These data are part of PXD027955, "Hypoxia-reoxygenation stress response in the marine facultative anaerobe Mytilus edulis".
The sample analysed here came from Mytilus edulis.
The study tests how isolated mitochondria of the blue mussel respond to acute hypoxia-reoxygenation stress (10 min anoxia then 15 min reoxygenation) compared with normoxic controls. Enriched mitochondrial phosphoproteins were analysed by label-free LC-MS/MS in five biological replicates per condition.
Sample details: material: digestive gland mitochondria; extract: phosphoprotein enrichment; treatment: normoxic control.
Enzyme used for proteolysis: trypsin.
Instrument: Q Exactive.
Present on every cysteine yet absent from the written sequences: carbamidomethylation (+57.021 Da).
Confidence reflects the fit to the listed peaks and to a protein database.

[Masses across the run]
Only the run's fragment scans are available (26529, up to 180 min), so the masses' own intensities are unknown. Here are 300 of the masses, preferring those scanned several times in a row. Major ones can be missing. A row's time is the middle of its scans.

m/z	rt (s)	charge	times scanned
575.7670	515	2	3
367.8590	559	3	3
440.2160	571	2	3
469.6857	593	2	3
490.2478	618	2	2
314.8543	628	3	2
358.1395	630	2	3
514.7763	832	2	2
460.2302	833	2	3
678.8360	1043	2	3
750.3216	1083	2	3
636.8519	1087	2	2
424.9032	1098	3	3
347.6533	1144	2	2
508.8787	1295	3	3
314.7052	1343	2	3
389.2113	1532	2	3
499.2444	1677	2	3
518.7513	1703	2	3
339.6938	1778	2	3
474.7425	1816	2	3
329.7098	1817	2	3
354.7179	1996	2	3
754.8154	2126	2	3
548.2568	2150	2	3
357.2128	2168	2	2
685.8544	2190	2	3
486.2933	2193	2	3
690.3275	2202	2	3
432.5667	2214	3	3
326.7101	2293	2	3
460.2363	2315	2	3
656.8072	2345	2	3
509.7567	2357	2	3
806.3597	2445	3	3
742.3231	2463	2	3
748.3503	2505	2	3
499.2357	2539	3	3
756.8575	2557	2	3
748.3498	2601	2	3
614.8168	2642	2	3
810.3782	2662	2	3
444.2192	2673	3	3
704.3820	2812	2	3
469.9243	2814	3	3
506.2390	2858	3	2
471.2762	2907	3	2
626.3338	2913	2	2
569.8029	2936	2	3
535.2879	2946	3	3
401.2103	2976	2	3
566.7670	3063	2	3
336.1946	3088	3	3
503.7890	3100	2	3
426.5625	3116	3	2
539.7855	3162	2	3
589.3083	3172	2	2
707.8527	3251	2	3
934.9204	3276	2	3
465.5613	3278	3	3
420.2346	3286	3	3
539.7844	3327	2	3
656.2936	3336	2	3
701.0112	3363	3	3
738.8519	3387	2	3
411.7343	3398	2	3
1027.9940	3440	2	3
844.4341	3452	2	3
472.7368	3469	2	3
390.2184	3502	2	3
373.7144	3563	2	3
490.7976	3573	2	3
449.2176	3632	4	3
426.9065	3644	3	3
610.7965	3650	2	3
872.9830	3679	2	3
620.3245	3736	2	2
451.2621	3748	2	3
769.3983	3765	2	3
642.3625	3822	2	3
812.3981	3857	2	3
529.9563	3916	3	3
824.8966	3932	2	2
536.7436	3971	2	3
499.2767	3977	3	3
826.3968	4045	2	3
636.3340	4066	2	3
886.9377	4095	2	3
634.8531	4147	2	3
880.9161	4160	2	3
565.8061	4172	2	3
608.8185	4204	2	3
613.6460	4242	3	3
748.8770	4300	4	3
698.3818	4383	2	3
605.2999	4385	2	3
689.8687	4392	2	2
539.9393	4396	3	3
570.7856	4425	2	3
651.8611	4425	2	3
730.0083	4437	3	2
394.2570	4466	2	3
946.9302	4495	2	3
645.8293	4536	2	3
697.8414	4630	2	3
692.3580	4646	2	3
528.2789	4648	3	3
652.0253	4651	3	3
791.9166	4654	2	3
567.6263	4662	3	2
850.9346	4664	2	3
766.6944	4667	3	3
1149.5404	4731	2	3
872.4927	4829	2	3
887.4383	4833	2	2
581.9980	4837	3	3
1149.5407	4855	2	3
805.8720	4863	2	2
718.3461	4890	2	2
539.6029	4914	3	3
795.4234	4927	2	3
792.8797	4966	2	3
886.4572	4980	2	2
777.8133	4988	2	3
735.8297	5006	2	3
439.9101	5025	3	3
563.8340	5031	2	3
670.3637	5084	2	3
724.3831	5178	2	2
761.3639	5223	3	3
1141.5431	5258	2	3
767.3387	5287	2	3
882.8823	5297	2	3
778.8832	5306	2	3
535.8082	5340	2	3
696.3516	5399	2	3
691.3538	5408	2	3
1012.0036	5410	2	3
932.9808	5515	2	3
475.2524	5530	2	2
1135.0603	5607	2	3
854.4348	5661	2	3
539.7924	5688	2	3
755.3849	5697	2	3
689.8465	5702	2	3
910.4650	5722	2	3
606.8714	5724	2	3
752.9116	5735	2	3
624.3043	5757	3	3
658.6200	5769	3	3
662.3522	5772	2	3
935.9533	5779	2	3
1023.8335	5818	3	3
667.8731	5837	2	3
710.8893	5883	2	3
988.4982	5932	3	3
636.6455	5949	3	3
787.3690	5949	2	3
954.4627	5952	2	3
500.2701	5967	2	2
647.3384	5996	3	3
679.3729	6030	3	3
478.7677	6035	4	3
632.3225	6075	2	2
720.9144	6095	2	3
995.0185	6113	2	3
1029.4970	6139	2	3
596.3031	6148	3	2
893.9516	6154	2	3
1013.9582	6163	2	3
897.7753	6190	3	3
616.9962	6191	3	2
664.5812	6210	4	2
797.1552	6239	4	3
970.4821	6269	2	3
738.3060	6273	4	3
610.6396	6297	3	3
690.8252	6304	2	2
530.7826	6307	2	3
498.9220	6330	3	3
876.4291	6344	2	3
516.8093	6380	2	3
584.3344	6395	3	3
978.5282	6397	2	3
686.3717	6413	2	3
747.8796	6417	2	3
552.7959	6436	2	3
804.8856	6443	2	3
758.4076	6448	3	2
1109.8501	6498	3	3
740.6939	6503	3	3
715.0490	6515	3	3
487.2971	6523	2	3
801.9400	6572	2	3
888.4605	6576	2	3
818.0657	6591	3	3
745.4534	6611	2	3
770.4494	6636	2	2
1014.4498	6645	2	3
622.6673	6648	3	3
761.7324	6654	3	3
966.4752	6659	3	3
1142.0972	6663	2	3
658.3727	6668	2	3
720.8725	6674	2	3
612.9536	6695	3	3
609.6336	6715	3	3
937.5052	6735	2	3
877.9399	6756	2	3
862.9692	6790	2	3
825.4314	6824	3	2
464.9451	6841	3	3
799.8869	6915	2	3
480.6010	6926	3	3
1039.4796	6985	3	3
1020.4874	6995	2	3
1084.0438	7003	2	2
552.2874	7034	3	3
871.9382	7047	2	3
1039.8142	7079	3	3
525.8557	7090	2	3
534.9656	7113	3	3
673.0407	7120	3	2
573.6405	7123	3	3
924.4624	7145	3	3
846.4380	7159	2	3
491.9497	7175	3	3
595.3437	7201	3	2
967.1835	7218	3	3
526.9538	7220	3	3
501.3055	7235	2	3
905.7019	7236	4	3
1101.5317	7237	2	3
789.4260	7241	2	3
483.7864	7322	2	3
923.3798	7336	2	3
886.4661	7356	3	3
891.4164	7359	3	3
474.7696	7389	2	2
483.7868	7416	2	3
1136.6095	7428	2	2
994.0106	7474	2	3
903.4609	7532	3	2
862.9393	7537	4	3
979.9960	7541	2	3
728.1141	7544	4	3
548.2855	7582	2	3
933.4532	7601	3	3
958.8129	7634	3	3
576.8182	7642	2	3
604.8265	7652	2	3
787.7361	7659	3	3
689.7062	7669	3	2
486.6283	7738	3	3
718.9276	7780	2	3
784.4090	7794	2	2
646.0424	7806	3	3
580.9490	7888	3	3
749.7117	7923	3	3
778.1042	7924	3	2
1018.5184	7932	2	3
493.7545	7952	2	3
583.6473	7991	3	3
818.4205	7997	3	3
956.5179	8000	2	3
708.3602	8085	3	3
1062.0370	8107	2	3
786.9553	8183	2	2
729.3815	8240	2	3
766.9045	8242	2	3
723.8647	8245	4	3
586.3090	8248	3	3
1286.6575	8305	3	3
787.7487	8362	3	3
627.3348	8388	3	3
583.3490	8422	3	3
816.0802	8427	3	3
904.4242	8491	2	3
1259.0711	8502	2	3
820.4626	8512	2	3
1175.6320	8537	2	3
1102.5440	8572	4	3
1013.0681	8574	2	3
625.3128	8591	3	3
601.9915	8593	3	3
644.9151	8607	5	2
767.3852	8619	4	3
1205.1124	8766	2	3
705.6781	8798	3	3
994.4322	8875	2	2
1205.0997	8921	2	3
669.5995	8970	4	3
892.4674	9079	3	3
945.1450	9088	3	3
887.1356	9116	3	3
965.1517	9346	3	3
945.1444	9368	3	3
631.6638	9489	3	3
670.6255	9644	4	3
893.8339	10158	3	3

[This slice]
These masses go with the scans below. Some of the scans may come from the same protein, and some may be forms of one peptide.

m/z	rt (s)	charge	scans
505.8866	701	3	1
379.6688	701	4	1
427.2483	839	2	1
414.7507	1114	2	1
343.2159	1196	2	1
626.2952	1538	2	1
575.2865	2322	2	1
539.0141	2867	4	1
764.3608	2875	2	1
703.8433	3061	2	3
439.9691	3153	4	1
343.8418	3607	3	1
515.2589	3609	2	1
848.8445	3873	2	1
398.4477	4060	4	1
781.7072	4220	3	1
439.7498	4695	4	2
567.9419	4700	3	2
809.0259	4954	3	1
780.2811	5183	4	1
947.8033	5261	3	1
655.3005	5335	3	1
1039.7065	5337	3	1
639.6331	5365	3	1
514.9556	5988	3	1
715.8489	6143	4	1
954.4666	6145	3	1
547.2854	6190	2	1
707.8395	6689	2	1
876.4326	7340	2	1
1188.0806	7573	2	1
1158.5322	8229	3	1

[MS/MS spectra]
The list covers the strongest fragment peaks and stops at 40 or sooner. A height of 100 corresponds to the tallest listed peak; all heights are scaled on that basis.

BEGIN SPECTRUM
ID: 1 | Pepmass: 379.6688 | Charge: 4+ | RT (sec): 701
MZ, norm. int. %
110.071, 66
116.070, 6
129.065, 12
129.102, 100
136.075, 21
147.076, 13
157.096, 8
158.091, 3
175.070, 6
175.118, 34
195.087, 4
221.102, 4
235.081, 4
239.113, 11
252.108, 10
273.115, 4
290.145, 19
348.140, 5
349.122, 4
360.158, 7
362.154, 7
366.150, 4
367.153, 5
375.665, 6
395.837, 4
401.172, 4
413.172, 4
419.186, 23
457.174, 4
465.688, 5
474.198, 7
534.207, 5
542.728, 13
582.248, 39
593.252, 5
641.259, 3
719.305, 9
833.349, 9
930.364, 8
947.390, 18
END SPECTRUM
Ranked matches: {"GVSSTHNNHYEDR": "high, 99%"}
From: Reverse transcriptase domain-containing protein (MEDL_23774, A0A8S3RN44)
Explained peaks: 129.10 is a2, 110.07 is imm. H, 582.25 is y4, 175.12 is y1, 419.19 is y3, 136.08 is imm. Y, 290.15 is y2, 947.39 is y7, 147.08 is internal SS-CO, 542.73 is y8++, 239.11 is internal TH, 252.11 is internal HN, 719.31 is y5, 833.35 is y6, 157.10 is b2, 930.36 is y7-NH3, 474.20 is y7++, 362.15 is y8+++, 360.16 is y5++, 175.07 is internal SS, 593.25 is y9++, 465.69 is y7-NH3++, 366.15 is internal HNN, 273.12 is y2-NH3, 395.84 is y9+++, 221.10 is internal TH-H2O, 413.17 is internal SSTH, 401.17 is y3-H2O, 158.09 is y1-NH3

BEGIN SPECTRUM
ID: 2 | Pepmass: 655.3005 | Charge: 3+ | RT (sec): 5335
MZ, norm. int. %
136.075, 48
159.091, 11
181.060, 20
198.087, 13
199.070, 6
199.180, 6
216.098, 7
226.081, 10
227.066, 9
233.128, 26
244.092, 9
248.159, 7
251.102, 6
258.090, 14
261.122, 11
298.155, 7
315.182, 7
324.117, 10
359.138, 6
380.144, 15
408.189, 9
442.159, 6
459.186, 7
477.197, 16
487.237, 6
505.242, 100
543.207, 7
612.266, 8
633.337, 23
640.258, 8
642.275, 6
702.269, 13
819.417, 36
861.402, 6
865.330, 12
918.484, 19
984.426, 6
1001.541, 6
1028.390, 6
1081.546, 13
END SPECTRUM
Ranked matches: {"QDPYTDYYVWKPCTK": "high, 99%"}
From: SLC3A1 (MEDL_48134, A0A8S3TWK2)
Explained peaks: 505.24 is y4, 136.08 is imm. Y, 819.42 is y6, 233.13 is internal PY-CO, 633.34 is y5, 918.48 is y7, 477.20 is internal DPYT, 380.14 is internal YTD, 258.09 is internal PC, 1081.55 is y8, 702.27 is b6-H2O, 865.33 is b7-H2O, 261.12 is internal PY, 159.09 is imm. W, 226.08 is b2-H2O, 324.12 is b3-NH3, 244.09 is b2, 227.07 is b2-NH3, 408.19 is y3, 640.26 is internal PYTDY, 543.21 is internal YTDY, 216.10 is a2, 315.18 is internal WK, 248.16 is y2, 487.24 is y4-H2O, 1028.39 is b8-H2O, 442.16 is internal DYY, 359.14 is internal PCT

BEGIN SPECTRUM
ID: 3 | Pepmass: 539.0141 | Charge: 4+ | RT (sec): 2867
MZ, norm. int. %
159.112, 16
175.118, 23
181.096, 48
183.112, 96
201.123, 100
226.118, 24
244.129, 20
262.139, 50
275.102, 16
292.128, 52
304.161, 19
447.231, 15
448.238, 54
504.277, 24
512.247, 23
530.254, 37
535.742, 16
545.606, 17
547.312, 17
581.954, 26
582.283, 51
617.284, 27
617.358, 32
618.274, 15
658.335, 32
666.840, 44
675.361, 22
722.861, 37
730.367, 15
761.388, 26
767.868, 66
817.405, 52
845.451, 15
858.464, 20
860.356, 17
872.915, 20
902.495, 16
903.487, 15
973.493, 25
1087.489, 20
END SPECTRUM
Ranked matches: {"EVYQVSDERKEDQVSVDK": "fairly high, 90%"}
From: Large ribosomal subunit protein eL6 (MEDL_52327, A0A8S3U1X6)
Explained peaks: 201.12 is a2, 767.87 is y13++, 448.24 is y4, 817.41 is y14++, 262.14 is y2, 666.84 is y11++, 658.34 is y6-NH3, 512.25 is y13+++, 675.36 is y6, 872.92 is y15-NH3++, 244.13 is y2-H2O, 547.31 is y5

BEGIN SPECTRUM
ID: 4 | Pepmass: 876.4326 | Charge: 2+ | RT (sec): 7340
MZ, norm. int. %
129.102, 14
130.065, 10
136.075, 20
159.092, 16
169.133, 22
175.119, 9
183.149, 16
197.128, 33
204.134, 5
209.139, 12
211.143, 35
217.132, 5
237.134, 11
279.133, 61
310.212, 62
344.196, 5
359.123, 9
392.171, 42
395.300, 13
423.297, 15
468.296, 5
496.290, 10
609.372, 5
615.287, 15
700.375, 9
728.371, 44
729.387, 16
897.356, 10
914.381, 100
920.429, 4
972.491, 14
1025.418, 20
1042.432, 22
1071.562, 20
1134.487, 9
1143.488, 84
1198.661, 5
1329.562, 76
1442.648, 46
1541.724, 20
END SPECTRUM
Ranked matches: {"LPVLWTQPYFDCGR": "high, 99%"}
From: GPR158/179 extracellular domain-containing protein (MEDL_33437, A0A8S3SHR1)
Explained peaks: 914.38 is y7, 1143.49 is y9, 1329.56 is y10, 310.21 is b3, 1442.65 is y11, 392.17 is y3, 211.14 is b2, 197.13 is internal PV, 1042.43 is y8, 169.13 is internal PV-CO, 1025.42 is y8-NH3, 136.08 is imm. Y, 1541.72 is y12, 183.15 is a2, 159.09 is imm. W, 423.30 is b4, 395.30 is a4, 496.29 is internal PVLW, 897.36 is y7-NH3, 175.12 is y1, 609.37 is b5

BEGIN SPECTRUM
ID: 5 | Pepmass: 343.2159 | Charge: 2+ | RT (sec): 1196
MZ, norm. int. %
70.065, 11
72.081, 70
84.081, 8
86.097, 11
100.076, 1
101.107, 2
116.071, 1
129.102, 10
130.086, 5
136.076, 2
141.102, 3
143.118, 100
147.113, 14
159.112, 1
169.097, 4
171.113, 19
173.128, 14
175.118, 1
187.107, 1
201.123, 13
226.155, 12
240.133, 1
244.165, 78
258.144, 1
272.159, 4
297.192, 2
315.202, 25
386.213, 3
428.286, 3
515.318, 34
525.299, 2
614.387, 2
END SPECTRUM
Ranked matches: {"AVSIAPK": "high, 99%"}
From: SLC3A1 (MEDL_48134, A0A8S3TWK2)
Explained peaks: 143.12 is a2, 244.17 is y2, 72.08 is imm. V, 515.32 is y5, 315.20 is y3, 171.11 is b2, 147.11 is y1, 173.13 is internal SI-CO, 201.12 is internal SI, 226.16 is y2-H2O, 70.07 is imm. P, 86.10 is imm. L/I, 129.10 is y1-H2O, 84.08 is imm. K-NH3, 130.09 is y1-NH3, 169.10 is internal AP, 272.16 is internal SIA, 428.29 is y4, 141.10 is internal AP-CO, 101.11 is imm. K, 614.39 is y6, 297.19 is y3-H2O, 240.13 is b3-H2O, 187.11 is internal VS, 258.14 is b3, 159.11 is internal VS-CO

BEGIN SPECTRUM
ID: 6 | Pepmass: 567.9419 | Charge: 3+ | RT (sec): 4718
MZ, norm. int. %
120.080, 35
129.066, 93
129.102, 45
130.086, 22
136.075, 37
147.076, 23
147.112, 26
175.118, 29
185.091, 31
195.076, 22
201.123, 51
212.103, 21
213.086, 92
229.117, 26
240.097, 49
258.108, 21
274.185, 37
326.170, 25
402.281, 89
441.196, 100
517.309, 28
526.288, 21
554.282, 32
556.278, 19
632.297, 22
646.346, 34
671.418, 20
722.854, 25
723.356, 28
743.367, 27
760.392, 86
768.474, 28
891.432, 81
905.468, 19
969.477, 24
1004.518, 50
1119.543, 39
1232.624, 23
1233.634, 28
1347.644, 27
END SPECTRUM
Ranked matches: {"EQPDLDLMNEDVRK": "high, 99%"}
From: SLC3A1 (MEDL_48134, A0A8S3TWK2)
Explained peaks: 441.20 is internal PDLD, 213.09 is internal PD, 402.28 is y3, 760.39 is y6, 891.43 is y7, 201.12 is internal DL-CO, 1004.52 is y8, 240.10 is b2-H2O, 129.10 is y1-H2O, 1119.54 is y9, 646.35 is y5, 554.28 is internal PDLDL, 185.09 is internal PD-CO, 517.31 is y4, 723.36 is y12++ isotope, 1233.63 is y10 isotope, 743.37 is y6-NH3, 1347.64 is y11, 147.11 is y1, 229.12 is internal DL, 722.85 is y12++, 326.17 is internal PDL, 1232.62 is y10, 130.09 is y1-NH3, 258.11 is b2

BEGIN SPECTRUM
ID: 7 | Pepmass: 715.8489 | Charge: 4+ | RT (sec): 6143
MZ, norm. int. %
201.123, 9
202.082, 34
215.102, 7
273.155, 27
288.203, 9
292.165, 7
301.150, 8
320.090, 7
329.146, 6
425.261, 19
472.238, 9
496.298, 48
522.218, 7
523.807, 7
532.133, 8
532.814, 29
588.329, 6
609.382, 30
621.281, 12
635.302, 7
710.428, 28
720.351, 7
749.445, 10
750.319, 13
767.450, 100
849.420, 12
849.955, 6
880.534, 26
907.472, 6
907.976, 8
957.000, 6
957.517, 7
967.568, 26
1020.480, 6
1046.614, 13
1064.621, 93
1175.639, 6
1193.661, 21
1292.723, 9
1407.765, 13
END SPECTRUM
Ranked matches: {"SGGVDNGM[Oxidation]DVVDYKDVEPSLGTLAHIR": "high, 99%"}
From: SLC3A1 (MEDL_48134, A0A8S3TWK2)
Explained peaks: 767.45 is y7, 1064.62 is y10, 496.30 is y4, 202.08 is b3, 609.38 is y5, 532.81 is y10++, 710.43 is y6, 273.16 is a4, 880.53 is y8, 967.57 is y9, 1193.66 is y11, 425.26 is y3, 1407.77 is y13, 1046.61 is y10-H2O, 749.45 is y7-H2O, 1292.72 is y12, 288.20 is y2, 472.24 is internal KDVE, 201.12 is internal SL, 907.98 is y16++ isotope, 301.15 is b4, 523.81 is y10-H2O++, 522.22 is internal DYKD, 215.10 is internal VD, 292.17 is internal YK, 320.09 is internal GM[Oxidation]D, 849.96 is y15++, 907.47 is y16++, 329.15 is internal VDN, 957.00 is y17++, 588.33 is y11-H2O++

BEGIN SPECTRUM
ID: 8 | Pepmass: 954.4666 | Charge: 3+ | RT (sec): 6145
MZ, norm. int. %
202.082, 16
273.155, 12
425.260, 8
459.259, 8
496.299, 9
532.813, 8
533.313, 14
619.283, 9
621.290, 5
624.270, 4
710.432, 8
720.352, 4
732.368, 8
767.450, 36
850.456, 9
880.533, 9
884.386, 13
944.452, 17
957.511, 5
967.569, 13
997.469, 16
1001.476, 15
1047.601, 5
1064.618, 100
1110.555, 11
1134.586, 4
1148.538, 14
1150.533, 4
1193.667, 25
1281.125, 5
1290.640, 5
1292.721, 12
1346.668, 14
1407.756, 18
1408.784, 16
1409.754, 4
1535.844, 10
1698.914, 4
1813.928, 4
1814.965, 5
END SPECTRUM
Ranked matches: {"SGGVDNGM[Oxidation]DVVDYKDVEPSLGTLAHIR as its M+1 isotope": "medium, 75%", "SGGVDN[Deamidated]GM[Oxidation]DVVDYKDVEPSLGTLAHIR": "very low, 25%"}
From: SLC3A1 (MEDL_48134, A0A8S3TWK2)
Explained peaks (best match): 1064.62 is y10, 767.45 is y7, 1193.67 is y11, 1407.76 is y13, 202.08 is b3, 533.31 is y10++ isotope, 967.57 is y9, 1292.72 is y12, 1535.84 is y14, 496.30 is y4, 880.53 is y8, 710.43 is y6, 532.81 is y10++, 425.26 is y3, 1047.60 is y10-NH3, 1813.93 is y16, 1698.91 is y15

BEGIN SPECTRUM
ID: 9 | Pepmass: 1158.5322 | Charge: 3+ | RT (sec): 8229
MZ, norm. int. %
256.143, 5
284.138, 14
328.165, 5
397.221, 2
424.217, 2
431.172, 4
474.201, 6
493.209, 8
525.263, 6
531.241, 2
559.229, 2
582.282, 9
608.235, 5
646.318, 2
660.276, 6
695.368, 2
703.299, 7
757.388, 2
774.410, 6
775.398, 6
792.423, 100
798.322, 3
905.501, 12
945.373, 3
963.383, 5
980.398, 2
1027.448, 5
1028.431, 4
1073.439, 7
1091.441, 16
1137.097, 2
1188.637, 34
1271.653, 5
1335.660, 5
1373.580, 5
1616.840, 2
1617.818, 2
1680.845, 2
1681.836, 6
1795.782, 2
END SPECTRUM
Ranked matches: {"TPM[Oxidation]QWSSEQPNAGFTDPTFM[Oxidation]PWIPLGTNYK": "fairly high, 90%"}
From: SLC3A1 (MEDL_48134, A0A8S3TWK2)
Explained peaks: 792.42 is y7, 1188.64 is y10, 1091.44 is b9, 284.14 is internal PW, 905.50 is y8, 582.28 is y5, 493.21 is internal PTFM[Oxidation], 1073.44 is b9-H2O, 660.28 is b5, 775.40 is y7-NH3, 774.41 is y7-H2O, 474.20 is b4, 525.26 is y4, 1027.45 is b9-CH4SO, 963.38 is b8, 1373.58 is b12, 256.14 is internal PW-CO, 1335.66 is y11, 431.17 is internal M[Oxidation]PW, 945.37 is b8-H2O, 1616.84 is y14-CH4SO, 1680.85 is y14, 695.37 is y6, 646.32 is internal PLGTNY, 397.22 is internal PWI, 559.23 is internal PM[Oxidation]QW, 424.22 is y3

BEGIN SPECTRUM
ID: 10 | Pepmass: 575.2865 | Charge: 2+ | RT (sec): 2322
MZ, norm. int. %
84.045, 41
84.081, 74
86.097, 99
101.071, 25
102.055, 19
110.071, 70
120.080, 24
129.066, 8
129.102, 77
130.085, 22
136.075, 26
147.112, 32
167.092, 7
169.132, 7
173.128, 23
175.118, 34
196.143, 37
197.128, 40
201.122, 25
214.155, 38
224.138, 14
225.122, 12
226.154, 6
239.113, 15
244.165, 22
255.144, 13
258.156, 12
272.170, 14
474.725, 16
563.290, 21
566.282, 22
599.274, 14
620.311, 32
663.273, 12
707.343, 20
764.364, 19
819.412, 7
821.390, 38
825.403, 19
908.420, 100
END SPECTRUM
Ranked matches: {"QLSGGSGGFSPR": "high, 99%"}
From: LPP (MEDL_60952, A0A8S3UU64)
Explained peaks: 908.42 is y10, 86.10 is imm. L/I, 84.05 is imm. Q-NH3, 821.39 is y9, 214.16 is a2, 175.12 is y1, 620.31 is y6, 101.07 is a1, 201.12 is internal LS, 120.08 is imm. F, 173.13 is internal LS-CO, 566.28 is parent-H2O++, 563.29 is y5, 707.34 is y7, 764.36 is y8, 224.14 is b2-H2O, 272.17 is y2, 255.14 is y2-NH3, 225.12 is b2-NH3

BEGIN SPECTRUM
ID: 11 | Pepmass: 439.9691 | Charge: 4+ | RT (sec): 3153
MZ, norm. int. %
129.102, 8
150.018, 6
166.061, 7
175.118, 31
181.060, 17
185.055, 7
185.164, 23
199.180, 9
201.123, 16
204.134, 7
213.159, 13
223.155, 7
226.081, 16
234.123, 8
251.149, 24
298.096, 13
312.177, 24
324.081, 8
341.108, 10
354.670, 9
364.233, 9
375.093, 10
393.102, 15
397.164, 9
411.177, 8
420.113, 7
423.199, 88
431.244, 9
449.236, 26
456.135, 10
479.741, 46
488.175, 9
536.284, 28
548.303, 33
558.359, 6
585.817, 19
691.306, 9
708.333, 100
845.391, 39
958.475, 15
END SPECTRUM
Ranked matches: {"ENDDIVILHCVHHR": "high, 99%"}
From: UspA domain-containing protein (MEDL_44993, A0A8S3TPE3)
Explained peaks: 708.33 is y5, 423.20 is y6++, 479.74 is y7++, 845.39 is y6, 548.30 is y4, 175.12 is y1, 536.28 is y8++, 449.24 is y3, 312.18 is y2, 251.15 is internal LH, 185.16 is internal IV-CO, 585.82 is y9++, 226.08 is b2-H2O, 958.48 is y7, 213.16 is internal IV, 298.10 is internal HC, 341.11 is b3-H2O, 456.14 is b4-H2O, 691.31 is y5-NH3, 364.23 is internal ILH, 354.67 is y5++, 397.16 is internal HCV, 411.18 is internal LHC, 223.16 is internal LH-CO

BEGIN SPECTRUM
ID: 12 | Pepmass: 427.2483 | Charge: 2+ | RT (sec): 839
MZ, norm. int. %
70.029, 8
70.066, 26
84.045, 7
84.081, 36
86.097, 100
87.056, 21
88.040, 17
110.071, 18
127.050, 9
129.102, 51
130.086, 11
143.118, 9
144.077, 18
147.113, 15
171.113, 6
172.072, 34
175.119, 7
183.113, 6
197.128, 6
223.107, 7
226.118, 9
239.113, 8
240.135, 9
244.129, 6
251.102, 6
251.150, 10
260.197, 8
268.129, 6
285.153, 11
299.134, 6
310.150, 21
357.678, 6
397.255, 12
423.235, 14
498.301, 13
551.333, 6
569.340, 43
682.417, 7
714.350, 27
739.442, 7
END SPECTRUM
Ranked matches: {"NGLATHLK": "high, 99%"}
From: SLC3A1 (MEDL_48134, A0A8S3TWK2)
Explained peaks: 86.10 is imm. L/I, 129.10 is y1-H2O, 569.34 is y5, 84.08 is imm. K-NH3, 172.07 is b2, 87.06 is a1, 310.15 is internal ATH, 110.07 is imm. H, 144.08 is a2, 147.11 is y1, 423.24 is internal LATH, 498.30 is y4, 397.26 is y3, 285.15 is b3, 130.09 is y1-NH3, 251.15 is internal HL, 143.12 is internal GL-CO, 239.11 is internal TH, 260.20 is y2, 739.44 is y7, 682.42 is y6, 551.33 is y5-H2O, 171.11 is internal GL, 268.13 is b3-NH3

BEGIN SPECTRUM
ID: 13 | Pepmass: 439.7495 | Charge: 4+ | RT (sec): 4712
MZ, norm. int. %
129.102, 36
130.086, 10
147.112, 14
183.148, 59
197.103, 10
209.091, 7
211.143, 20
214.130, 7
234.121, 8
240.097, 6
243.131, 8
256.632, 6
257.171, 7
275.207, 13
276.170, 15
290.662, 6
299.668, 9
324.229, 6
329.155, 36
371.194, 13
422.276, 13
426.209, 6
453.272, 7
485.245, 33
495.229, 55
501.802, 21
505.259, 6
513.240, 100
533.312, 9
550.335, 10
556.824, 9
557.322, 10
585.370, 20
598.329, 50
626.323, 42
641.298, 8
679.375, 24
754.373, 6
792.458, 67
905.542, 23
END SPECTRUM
Ranked matches: {"GRDPSIQPILEQFKK": "high, 99%"}
From: PrlC (MEDL_37954, A0A8S3SVN8)
Explained peaks: 513.24 is b5, 792.46 is y6, 183.15 is internal PI-CO, 495.23 is b5-H2O, 598.33 is a6, 626.32 is b6, 329.16 is b3, 129.10 is y1-H2O, 485.25 is a5, 679.38 is y5, 905.54 is y7, 501.80 is y8++, 211.14 is internal PI, 276.17 is internal FK, 147.11 is y1, 422.28 is y3, 371.19 is internal LEQ, 275.21 is y2, 130.09 is y1-NH3, 557.32 is y9-NH3++, 550.34 is y4, 197.10 is b2-NH3, 533.31 is y4-NH3, 556.82 is y9-H2O++, 243.13 is internal LE, 214.13 is b2, 453.27 is y7++, 426.21 is b4, 324.23 is internal PIL

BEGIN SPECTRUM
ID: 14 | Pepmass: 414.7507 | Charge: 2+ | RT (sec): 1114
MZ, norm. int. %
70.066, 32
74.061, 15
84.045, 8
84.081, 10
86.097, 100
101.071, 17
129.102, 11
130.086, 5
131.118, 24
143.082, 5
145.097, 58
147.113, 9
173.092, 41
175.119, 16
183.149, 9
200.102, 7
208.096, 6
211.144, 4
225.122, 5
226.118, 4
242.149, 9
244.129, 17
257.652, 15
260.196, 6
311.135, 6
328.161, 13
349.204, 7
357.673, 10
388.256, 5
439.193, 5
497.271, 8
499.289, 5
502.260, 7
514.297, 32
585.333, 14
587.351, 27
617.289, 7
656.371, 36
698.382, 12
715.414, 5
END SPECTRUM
Ranked matches: {"LQAQQIK": "high, 98%"}
From: Reverse transcriptase domain-containing protein (MEDL_55360, A0A8S3UHI3)
Explained peaks: 86.10 is imm. L/I, 587.35 is y5, 101.07 is imm. Q, 328.16 is internal QAQ, 698.38 is y6-NH3, 129.10 is y1-H2O, 84.08 is imm. K-NH3, 242.15 is b2, 147.11 is y1, 84.05 is imm. Q-NH3, 260.20 is y2, 225.12 is b2-NH3, 499.29 is y4-NH3, 130.09 is y1-NH3, 388.26 is y3, 715.41 is y6
Probably mixed in: TAAAPIER [z=2] - 173.09 is b2, 175.12 is y1, 244.13 is b3, 514.30 is y4, 585.33 is y5, 656.37 is y6

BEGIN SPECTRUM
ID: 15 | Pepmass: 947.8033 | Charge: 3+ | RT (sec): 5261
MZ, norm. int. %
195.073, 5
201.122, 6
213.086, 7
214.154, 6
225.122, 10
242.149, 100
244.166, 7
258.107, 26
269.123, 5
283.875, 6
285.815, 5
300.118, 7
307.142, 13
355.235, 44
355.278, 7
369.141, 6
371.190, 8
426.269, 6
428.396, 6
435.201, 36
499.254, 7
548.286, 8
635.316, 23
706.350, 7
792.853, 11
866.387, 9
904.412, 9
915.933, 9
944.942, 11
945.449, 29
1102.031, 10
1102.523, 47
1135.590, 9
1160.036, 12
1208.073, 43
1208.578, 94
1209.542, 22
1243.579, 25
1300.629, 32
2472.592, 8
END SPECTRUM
Ranked matches: no confident match

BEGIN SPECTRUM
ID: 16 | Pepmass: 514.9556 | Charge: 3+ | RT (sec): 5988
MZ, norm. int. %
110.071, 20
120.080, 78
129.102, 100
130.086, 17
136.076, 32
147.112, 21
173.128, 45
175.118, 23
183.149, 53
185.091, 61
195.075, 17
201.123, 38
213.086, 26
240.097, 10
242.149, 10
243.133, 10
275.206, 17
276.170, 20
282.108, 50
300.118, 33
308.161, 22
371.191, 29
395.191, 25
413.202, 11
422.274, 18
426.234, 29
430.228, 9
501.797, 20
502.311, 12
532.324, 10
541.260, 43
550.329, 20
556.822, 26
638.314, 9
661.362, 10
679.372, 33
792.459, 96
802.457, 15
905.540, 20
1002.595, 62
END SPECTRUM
Relative to scan 13, the neutral mass is about 213.12 Da lighter. The peaks in common include that scan's y1, y2, y3, y4, y5, y6, y7 and y8++. Shifted by that mass: that scan's b4 to 213.09 (b2 here), b5 to 300.12 (b3 here), b6 to 413.20 (b4 here).
Ranked matches: {"DPSIQPILEQFKK": "high, 99%"}
From: PrlC (MEDL_37954, A0A8S3SVN8)
Explained peaks: 129.10 is y1-H2O, 792.46 is y6, 120.08 is imm. F, 1002.60 is y8, 185.09 is a2, 282.11 is b3-H2O, 173.13 is internal SI-CO, 541.26 is b5, 201.12 is internal SI, 679.37 is y5, 300.12 is b3, 426.23 is internal PSIQ, 371.19 is internal LEQ, 556.82 is y9-H2O++, 213.09 is b2, 395.19 is b4-H2O, 147.11 is y1, 501.80 is y8++, 276.17 is internal FK, 550.33 is y4, 905.54 is y7, 422.27 is y3, 195.08 is b2-H2O, 130.09 is y1-NH3, 275.21 is y2, 413.20 is b4, 532.32 is y4-H2O, 243.13 is internal LE, 661.36 is y5-H2O, 242.15 is internal IQ, 638.31 is b6

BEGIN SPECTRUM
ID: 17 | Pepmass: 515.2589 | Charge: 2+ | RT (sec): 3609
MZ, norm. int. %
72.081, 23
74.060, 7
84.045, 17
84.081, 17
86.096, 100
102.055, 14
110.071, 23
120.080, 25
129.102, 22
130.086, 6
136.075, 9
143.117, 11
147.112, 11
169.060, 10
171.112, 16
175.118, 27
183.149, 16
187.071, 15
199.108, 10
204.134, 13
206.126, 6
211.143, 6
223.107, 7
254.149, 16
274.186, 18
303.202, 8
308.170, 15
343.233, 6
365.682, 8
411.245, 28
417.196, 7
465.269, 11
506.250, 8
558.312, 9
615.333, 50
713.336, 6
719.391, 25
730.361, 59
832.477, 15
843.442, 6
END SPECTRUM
Ranked matches: {"EGIDGFHVR": "high, 99%"}
From: SLC3A1 (MEDL_48134, A0A8S3TWK2)
Explained peaks: 86.10 is imm. L/I, 730.36 is y6, 615.33 is y5, 411.25 is y3, 175.12 is y1, 120.08 is imm. F, 110.07 is imm. H, 72.08 is imm. V, 274.19 is y2, 84.05 is imm. E-H2O, 171.11 is internal GI, 308.17 is y5++, 187.07 is b2, 102.06 is a1, 143.12 is internal GI-CO, 169.06 is b2-H2O, 558.31 is y4, 365.68 is y6++, 506.25 is parent-H2O++, 713.34 is y6-NH3, 843.44 is y7

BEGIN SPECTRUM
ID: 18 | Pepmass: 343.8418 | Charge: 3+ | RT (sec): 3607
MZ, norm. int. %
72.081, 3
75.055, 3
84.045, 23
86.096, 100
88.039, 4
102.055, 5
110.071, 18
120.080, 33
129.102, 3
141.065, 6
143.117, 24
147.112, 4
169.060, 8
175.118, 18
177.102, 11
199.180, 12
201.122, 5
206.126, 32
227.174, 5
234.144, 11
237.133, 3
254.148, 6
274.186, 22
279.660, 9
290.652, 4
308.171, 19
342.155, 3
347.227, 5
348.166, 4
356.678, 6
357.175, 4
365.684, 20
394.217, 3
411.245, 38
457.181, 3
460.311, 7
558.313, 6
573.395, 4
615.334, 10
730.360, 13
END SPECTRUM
The same neutral mass as scan 17, at another charge and at about the same time. The peaks in common include scan 17's y1, y2, y3, y4, y5, y5++, y6 and y6++.
Ranked matches: {"EGIDGFHVR": "high, 99%"}
From: SLC3A1 (MEDL_48134, A0A8S3TWK2)
Explained peaks: 86.10 is imm. L/I, 411.25 is y3, 120.08 is imm. F, 206.13 is y3++, 84.05 is imm. E-H2O, 274.19 is y2, 365.68 is y6++, 308.17 is y5++, 175.12 is y1, 110.07 is imm. H, 730.36 is y6, 615.33 is y5, 279.66 is y4++, 169.06 is b2-H2O, 558.31 is y4, 356.68 is y6-H2O++, 102.06 is a1, 88.04 is imm. D, 72.08 is imm. V, 394.22 is y3-NH3, 342.16 is internal GFH, 457.18 is internal DGFH, 237.13 is internal HV

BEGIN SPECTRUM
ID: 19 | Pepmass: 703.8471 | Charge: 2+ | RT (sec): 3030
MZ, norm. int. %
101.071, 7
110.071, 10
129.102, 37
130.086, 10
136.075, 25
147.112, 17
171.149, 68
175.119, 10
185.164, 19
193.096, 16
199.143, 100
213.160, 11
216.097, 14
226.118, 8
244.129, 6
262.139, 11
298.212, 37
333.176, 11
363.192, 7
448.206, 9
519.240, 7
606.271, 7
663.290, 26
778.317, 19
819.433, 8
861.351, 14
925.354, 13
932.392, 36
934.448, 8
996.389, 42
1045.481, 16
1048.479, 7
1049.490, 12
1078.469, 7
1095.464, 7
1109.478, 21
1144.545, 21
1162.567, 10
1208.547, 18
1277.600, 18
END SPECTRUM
Ranked matches: {"VVVIAM[Oxidation]DGSADADK": "high, 99%"}
From: UspA domain-containing protein (MEDL_44993, A0A8S3TPE3)
Explained peaks: 199.14 is b2, 171.15 is a2, 996.39 is y10, 298.21 is b3, 129.10 is y1-H2O, 932.39 is y10-CH4SO, 663.29 is y7, 1109.48 is y11, 1144.55 is y12-CH4SO, 778.32 is y8, 185.16 is internal VI-CO, 1208.55 is y12, 147.11 is y1, 1045.48 is y11-CH4SO, 216.10 is internal GSA, 861.35 is y9-CH4SO, 925.35 is y9, 262.14 is y2, 333.18 is y3, 213.16 is internal VI, 130.09 is y1-NH3, 448.21 is y4, 519.24 is y5, 606.27 is y6, 244.13 is y2-H2O

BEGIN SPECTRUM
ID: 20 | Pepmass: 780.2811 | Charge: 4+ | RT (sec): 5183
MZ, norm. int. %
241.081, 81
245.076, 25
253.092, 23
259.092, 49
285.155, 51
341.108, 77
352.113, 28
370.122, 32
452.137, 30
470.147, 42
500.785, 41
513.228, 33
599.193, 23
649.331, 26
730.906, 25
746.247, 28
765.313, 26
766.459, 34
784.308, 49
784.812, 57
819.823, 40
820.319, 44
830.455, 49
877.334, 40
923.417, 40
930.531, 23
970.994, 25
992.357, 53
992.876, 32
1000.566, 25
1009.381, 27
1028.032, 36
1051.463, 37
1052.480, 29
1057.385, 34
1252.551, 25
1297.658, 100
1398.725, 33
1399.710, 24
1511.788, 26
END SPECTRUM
Ranked matches: no peptide assigned

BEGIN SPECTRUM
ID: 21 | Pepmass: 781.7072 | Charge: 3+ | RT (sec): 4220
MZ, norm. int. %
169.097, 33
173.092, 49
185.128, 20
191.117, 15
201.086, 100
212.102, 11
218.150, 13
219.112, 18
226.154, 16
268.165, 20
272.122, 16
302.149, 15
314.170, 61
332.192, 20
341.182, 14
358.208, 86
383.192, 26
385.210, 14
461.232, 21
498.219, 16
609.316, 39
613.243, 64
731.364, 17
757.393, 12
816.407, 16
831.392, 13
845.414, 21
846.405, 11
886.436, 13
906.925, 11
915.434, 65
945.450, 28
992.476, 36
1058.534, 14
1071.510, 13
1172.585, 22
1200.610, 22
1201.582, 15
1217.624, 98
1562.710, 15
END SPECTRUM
Ranked matches: {"AELAEPAVDDDPKFNGNVENAK": "high, 99%"}
From: SLC3A1 (MEDL_48134, A0A8S3TWK2)
Explained peaks: 201.09 is b2, 1217.62 is y11, 915.43 is y17++, 613.24 is internal PAVDDD, 314.17 is b3, 173.09 is a2, 609.32 is y11++, 992.48 is y9, 169.10 is internal PA, 383.19 is internal PAVD, 845.41 is y8, 461.23 is y4, 185.13 is internal LA, 268.17 is internal PAV, 332.19 is y3, 731.36 is y7, 226.15 is internal PK, 498.22 is internal PAVDD, 1562.71 is y14, 385.21 is b4, 341.18 is internal DPK, 218.15 is y2, 831.39 is y15++, 906.93 is y17-NH3++

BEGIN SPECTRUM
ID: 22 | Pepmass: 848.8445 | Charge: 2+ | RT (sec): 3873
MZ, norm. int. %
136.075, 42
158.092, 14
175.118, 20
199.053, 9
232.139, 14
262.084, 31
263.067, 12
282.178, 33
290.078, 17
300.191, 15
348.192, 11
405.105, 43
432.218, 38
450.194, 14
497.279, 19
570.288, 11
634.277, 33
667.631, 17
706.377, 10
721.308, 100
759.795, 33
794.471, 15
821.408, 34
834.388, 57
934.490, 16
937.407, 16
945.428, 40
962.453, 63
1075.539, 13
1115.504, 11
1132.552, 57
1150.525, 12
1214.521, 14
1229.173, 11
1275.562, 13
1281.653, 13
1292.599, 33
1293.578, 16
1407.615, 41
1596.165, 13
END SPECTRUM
Ranked matches: {"CEDCGLQLSSDAEGR": "high, 99%"}
From: LPP (MEDL_60952, A0A8S3UU64)
Explained peaks: 721.31 is y7, 962.45 is y9, 834.39 is y8, 1132.55 is y11, 405.11 is b3, 1407.62 is y13, 945.43 is y9-NH3, 432.22 is y4, 1292.60 is y12, 634.28 is y6, 262.08 is a2, 175.12 is y1, 290.08 is b2, 158.09 is y1-NH3, 232.14 is y2, 1275.56 is y12-NH3, 1075.54 is y10

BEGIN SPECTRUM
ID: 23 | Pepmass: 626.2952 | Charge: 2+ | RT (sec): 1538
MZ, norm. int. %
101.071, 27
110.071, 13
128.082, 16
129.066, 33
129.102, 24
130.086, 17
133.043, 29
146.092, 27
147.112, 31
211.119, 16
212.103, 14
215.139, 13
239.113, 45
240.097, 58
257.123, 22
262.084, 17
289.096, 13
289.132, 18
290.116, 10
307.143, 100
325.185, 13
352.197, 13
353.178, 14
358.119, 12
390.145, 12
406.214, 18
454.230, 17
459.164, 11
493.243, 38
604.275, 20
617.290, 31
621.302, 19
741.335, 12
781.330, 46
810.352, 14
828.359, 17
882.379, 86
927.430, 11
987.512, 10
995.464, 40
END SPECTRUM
Ranked matches: {"QQITCQSVCK": "high, 99%"}
From: Transmembrane 9 superfamily member (MEDL_65422, A0A8S3V8G7)
Explained peaks: 307.14 is y2, 882.38 is y7, 240.10 is b2-NH3, 781.33 is y6, 239.11 is b2-H2O, 995.46 is y8, 493.24 is y4, 147.11 is y1, 617.29 is parent-H2O++, 133.04 is imm. C(cam), 101.07 is a1, 129.10 is y1-H2O, 257.12 is b2, 604.28 is y5-NH3, 621.30 is y5, 406.21 is y3, 289.13 is y2-H2O, 130.09 is y1-NH3, 828.36 is b7-H2O, 454.23 is b4-NH3, 262.08 is internal TC, 353.18 is b3-NH3, 215.14 is internal IT, 289.10 is internal CQ, 352.20 is b3-H2O, 741.34 is b6-H2O, 390.15 is internal TCQ, 927.43 is b8-H2O, 290.12 is y2-NH3

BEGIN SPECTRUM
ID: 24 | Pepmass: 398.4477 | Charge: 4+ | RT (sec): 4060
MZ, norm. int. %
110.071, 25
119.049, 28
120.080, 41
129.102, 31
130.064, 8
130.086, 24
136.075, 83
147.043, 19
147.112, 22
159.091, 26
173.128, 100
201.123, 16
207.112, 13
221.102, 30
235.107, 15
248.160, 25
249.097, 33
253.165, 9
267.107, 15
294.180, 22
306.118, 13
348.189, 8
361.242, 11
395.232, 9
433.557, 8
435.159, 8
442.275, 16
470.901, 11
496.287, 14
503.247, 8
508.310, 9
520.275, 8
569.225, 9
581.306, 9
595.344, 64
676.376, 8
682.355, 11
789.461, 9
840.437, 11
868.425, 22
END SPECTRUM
Ranked matches: {"YEHGEWLRPEFK": "high, 99%"}
From: GPR158/179 extracellular domain-containing protein (MEDL_33437, A0A8S3SHR1)
Explained peaks: 136.08 is imm. Y, 120.08 is imm. F, 129.10 is y1-H2O, 159.09 is imm. W, 110.07 is imm. H, 130.09 is y1-NH3, 147.11 is y1, 294.18 is y2, 496.29 is internal LRPE, 581.31 is y9++, 395.23 is y6++, 789.46 is y6, 433.56 is y10+++, 520.28 is y4, 503.25 is y4-NH3, 676.38 is y5

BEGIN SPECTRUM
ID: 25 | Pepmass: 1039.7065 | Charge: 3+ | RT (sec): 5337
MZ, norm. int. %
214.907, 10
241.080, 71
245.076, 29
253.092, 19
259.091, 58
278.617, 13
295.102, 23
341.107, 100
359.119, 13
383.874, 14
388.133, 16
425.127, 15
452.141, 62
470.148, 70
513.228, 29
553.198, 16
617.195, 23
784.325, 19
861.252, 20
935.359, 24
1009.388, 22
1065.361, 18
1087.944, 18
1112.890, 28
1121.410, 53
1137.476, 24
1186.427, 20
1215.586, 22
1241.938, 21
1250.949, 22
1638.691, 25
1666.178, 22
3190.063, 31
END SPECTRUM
Ranked matches: no reliable match

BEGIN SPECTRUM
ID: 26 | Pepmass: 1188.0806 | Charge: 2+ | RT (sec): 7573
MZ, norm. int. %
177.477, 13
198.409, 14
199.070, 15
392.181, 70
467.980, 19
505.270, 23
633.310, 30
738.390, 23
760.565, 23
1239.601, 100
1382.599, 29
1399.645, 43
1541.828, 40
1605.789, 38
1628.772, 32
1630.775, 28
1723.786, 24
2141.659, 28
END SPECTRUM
Ranked matches: {"LDYLQITQCPGPFYQANAFK as its M+1 isotope": "fairly high, 90%"}
From: GPR158/179 extracellular domain-containing protein (MEDL_33437, A0A8S3SHR1)
Explained peaks: 1239.60 is y11, 392.18 is b3, 1399.65 is y12, 1628.77 is y14, 1382.60 is y12-NH3, 505.27 is b4

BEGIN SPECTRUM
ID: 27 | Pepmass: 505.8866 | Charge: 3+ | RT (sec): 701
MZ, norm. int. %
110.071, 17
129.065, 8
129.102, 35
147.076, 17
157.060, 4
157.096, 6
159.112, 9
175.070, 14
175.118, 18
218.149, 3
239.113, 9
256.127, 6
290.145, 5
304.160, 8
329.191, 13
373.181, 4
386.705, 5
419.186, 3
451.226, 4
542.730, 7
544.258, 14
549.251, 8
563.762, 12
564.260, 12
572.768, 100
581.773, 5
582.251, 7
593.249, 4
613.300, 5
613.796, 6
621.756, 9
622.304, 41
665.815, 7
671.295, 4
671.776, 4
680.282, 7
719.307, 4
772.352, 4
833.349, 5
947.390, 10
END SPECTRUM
The same neutral mass as scan 1, in a different charge state and at about the same time. The peaks in common include that scan's y2, y3, y4, y5, y6, y7, y8++ and y9++.
Ranked matches: {"GVSSTHNNHYEDR": "fairly high, 90%"}
From: Reverse transcriptase domain-containing protein (MEDL_23774, A0A8S3RN44)
Explained peaks: 129.10 is a2, 175.12 is y1, 110.07 is imm. H, 947.39 is y7, 542.73 is y8++, 582.25 is y4, 680.28 is y11++, 157.10 is b2, 290.15 is y2, 833.35 is y6, 593.25 is y9++, 671.78 is y11-NH3++, 719.31 is y5, 419.19 is y3

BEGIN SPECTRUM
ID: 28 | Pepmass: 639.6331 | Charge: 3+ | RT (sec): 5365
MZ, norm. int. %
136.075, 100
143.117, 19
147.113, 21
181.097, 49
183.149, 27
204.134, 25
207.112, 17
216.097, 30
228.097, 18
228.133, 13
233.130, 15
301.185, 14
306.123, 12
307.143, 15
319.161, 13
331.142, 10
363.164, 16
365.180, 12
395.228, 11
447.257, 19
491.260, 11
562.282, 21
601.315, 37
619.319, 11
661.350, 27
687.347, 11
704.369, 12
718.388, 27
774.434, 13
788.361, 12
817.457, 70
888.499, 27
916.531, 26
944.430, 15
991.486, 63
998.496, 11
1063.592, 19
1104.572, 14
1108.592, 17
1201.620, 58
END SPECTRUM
Ranked matches: {"YCSTGFPIGCLVDKDGK": "high, 99%"}
From: Transmembrane 9 superfamily member (MEDL_65422, A0A8S3V8G7)
Explained peaks: 136.08 is imm. Y, 991.49 is y9, 1201.62 is y11, 601.32 is y11++, 661.35 is y6, 204.13 is y2, 147.11 is y1, 562.28 is y5, 447.26 is y4, 1104.57 is y10, 319.16 is y3, 774.43 is y7, 331.14 is internal IGC

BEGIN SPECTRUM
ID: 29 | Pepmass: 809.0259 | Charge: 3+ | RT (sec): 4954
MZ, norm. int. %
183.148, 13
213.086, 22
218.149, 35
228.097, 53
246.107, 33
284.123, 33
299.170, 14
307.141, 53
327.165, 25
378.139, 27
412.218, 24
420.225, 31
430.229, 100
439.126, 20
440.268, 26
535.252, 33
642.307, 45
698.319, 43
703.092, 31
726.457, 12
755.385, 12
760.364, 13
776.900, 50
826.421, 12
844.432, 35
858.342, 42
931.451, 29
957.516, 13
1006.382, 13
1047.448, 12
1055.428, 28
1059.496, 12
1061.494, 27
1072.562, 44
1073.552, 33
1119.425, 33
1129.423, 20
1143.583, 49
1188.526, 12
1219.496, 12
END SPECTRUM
Ranked matches: {"KIIEGESSLDAYNM[Oxidation]CYDLCK": "high, 99%"}
From: PrlC (MEDL_37954, A0A8S3SVN8)
Explained peaks: 307.14 is y2, 1143.58 is b11, 1072.56 is b10, 698.32 is y5, 858.34 is y6, 844.43 is b8, 1119.43 is y8, 535.25 is y4, 420.23 is y3, 1055.43 is y8-CH4SO, 439.13 is internal CYD, 957.52 is b9, 826.42 is b8-H2O

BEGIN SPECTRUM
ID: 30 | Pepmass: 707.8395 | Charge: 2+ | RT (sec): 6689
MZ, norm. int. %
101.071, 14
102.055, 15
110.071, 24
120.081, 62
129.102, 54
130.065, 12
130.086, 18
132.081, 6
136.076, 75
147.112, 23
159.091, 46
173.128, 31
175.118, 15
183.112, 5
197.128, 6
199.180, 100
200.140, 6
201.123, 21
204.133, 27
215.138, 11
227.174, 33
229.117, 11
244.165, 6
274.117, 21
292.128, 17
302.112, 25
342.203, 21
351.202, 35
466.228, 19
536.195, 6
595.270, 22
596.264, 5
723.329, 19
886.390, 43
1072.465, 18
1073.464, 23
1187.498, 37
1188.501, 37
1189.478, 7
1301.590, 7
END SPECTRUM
Ranked matches: {"ILDWYQEDFGK as its M+1 isotope": "high, 99%"}
From: DEP domain-containing protein (MEDL_7662, A0A8S3Q908)
Explained peaks: 199.18 is a2, 136.08 is imm. Y, 120.08 is imm. F, 129.10 is y1-H2O, 159.09 is imm. W, 886.39 is y7, 1188.50 is y9 isotope, 1187.50 is y9, 351.20 is y3, 227.17 is b2, 204.13 is y2, 302.11 is internal DW, 147.11 is y1, 1073.46 is y8 isotope, 595.27 is y5, 201.12 is internal LD-CO, 342.20 is b3, 274.12 is internal DW-CO, 466.23 is y4, 723.33 is y6, 1072.47 is y8, 130.09 is y1-NH3, 292.13 is internal YQ, 102.06 is imm. E, 101.07 is imm. Q, 229.12 is internal LD, 536.20 is internal YQED

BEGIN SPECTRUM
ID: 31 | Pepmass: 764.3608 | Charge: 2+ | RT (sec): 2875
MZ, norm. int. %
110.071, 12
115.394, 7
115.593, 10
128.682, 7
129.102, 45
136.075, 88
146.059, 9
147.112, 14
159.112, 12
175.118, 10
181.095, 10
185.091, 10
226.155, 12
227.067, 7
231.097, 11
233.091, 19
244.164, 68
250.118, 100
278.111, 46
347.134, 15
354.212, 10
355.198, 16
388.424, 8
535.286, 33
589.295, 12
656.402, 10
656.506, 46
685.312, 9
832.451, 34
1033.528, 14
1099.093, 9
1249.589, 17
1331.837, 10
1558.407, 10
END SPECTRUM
Ranked matches: {"NYSENSPTVYQPK as its M+1 isotope": "high, 99%"}
From: LPP (MEDL_60952, A0A8S3UU64)
Explained peaks: 250.12 is a2, 136.08 is imm. Y, 244.16 is y2, 278.11 is b2, 129.10 is y1-H2O, 832.45 is y7, 535.29 is y4, 1249.59 is y11, 355.20 is y3-NH3, 347.13 is b3-H2O, 1033.53 is y9, 147.11 is y1, 226.16 is y2-H2O, 589.30 is internal PTVYQ, 354.21 is y3-H2O, 185.09 is internal SP

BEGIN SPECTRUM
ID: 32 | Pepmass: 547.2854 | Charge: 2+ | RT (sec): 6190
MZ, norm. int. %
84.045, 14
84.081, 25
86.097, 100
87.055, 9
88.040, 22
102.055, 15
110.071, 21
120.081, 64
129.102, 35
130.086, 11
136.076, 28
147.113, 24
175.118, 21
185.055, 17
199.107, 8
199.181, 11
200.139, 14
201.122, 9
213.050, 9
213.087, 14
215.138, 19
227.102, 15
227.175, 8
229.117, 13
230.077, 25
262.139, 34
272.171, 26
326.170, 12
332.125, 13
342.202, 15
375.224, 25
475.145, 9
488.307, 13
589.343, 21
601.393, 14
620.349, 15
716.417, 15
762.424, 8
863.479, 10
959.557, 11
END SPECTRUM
Ranked matches: {"DNFDLIIDK as its M+1 isotope": "high, 99%"}
From: GPR158/179 extracellular domain-containing protein (MEDL_33437, A0A8S3SHR1)
Explained peaks: 86.10 is imm. L/I, 120.08 is imm. F, 129.10 is y1-H2O, 262.14 is y2, 84.08 is imm. K-NH3, 375.22 is y3, 230.08 is b2, 147.11 is y1, 88.04 is a1, 716.42 is y6, 342.20 is internal DLI, 601.39 is y5, 229.12 is internal DL, 488.31 is y4, 130.09 is y1-NH3, 199.18 is internal LI-CO, 863.48 is y7, 201.12 is internal DL-CO, 87.06 is imm. N, 213.05 is b2-NH3, 475.15 is b4-NH3, 227.18 is internal LI

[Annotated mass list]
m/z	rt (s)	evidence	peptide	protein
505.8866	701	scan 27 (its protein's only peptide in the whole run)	GVSSTHNNHYEDR	Reverse transcriptase domain-containing protein (A0A8S3RN44) (rests on one peptide)
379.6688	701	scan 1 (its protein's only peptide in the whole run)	GVSSTHNNHYEDR	Reverse transcriptase domain-containing protein (A0A8S3RN44) (rests on one peptide)
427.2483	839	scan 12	NGLATHLK	SLC3A1 (A0A8S3TWK2)
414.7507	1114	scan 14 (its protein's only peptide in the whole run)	LQAQQIK	Reverse transcriptase domain-containing protein (A0A8S3UHI3) (rests on one peptide)
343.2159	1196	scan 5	AVSIAPK	SLC3A1 (A0A8S3TWK2)
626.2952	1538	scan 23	QQITCQSVCK	Transmembrane 9 superfamily member (A0A8S3V8G7)
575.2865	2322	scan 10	QLSGGSGGFSPR	LPP (A0A8S3UU64)
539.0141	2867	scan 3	EVYQVSDERKEDQVSVDK	Large ribosomal subunit protein eL6 (A0A8S3U1X6)
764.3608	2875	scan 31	NYSENSPTVYQPK as its M+1 isotope	LPP (A0A8S3UU64)
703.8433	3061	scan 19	VVVIAM[Oxidation]DGSADADK	UspA domain-containing protein (A0A8S3TPE3)
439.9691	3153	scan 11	ENDDIVILHCVHHR	UspA domain-containing protein (A0A8S3TPE3)
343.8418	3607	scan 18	EGIDGFHVR	SLC3A1 (A0A8S3TWK2)
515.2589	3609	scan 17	EGIDGFHVR	SLC3A1 (A0A8S3TWK2)
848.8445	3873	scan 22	CEDCGLQLSSDAEGR	LPP (A0A8S3UU64)
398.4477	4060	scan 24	YEHGEWLRPEFK	GPR158/179 extracellular domain-containing protein (A0A8S3SHR1)
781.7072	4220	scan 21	AELAEPAVDDDPKFNGNVENAK	SLC3A1 (A0A8S3TWK2)
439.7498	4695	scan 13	GRDPSIQPILEQFKK	PrlC (A0A8S3SVN8)
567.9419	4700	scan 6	EQPDLDLMNEDVRK	SLC3A1 (A0A8S3TWK2)
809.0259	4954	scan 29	KIIEGESSLDAYNM[Oxidation]CYDLCK	PrlC (A0A8S3SVN8)
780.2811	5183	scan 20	unknown	-
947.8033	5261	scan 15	unknown	-
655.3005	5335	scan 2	QDPYTDYYVWKPCTK	SLC3A1 (A0A8S3TWK2)
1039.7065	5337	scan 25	unknown	-
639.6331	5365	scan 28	YCSTGFPIGCLVDKDGK	Transmembrane 9 superfamily member (A0A8S3V8G7)
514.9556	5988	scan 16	DPSIQPILEQFKK	PrlC (A0A8S3SVN8)
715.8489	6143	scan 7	SGGVDNGM[Oxidation]DVVDYKDVEPSLGTLAHIR	SLC3A1 (A0A8S3TWK2)
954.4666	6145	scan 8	SGGVDNGM[Oxidation]DVVDYKDVEPSLGTLAHIR as its M+1 isotope (uncertain)	SLC3A1 (A0A8S3TWK2)
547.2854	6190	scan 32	DNFDLIIDK as its M+1 isotope	GPR158/179 extracellular domain-containing protein (A0A8S3SHR1)
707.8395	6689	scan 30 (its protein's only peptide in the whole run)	ILDWYQEDFGK as its M+1 isotope	DEP domain-containing protein (A0A8S3Q908) (rests on one peptide)
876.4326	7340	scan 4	LPVLWTQPYFDCGR	GPR158/179 extracellular domain-containing protein (A0A8S3SHR1)
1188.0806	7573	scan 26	LDYLQITQCPGPFYQANAFK as its M+1 isotope	GPR158/179 extracellular domain-containing protein (A0A8S3SHR1)
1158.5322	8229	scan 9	TPM[Oxidation]QWSSEQPNAGFTDPTFM[Oxidation]PWIPLGTNYK	SLC3A1 (A0A8S3TWK2)

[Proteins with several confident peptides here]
- Scans 2, 5, 6, 7, 8, 9, 12, 17, 18 and 21: 8 peptides of SLC3A1 (MEDL_48134, A0A8S3TWK2). These scans cover residues 15-36, 175-201, 236-250, 284-297, 309-317, 436-443, 529-558 and 664-670 of its 678 residues.
- Scans 4, 24, 26 and 32: 4 peptides of GPR158/179 extracellular domain-containing protein (MEDL_33437, A0A8S3SHR1). These scans cover residues 4-12, 243-256, 677-688 and 726-745 of its 841 residues.
- Scans 10, 22 and 31: 3 peptides of LPP (MEDL_60952, A0A8S3UU64). These scans cover residues 166-178, 279-290 and 570-584 of its 614 residues.
- Scans 11 and 19: 2 peptides of UspA domain-containing protein (MEDL_44993, A0A8S3TPE3). These scans cover residues 7-20 and 32-45 of its 152 residues.
- Scans 13, 16 and 29: 3 peptides of PrlC (MEDL_37954, A0A8S3SVN8). These scans cover residues 299-318 and 400-414 of its 425 residues.
- Scans 23 and 28: 2 peptides of Transmembrane 9 superfamily member (MEDL_65422, A0A8S3V8G7). These scans cover residues 87-96 and 144-160 of its 640 residues.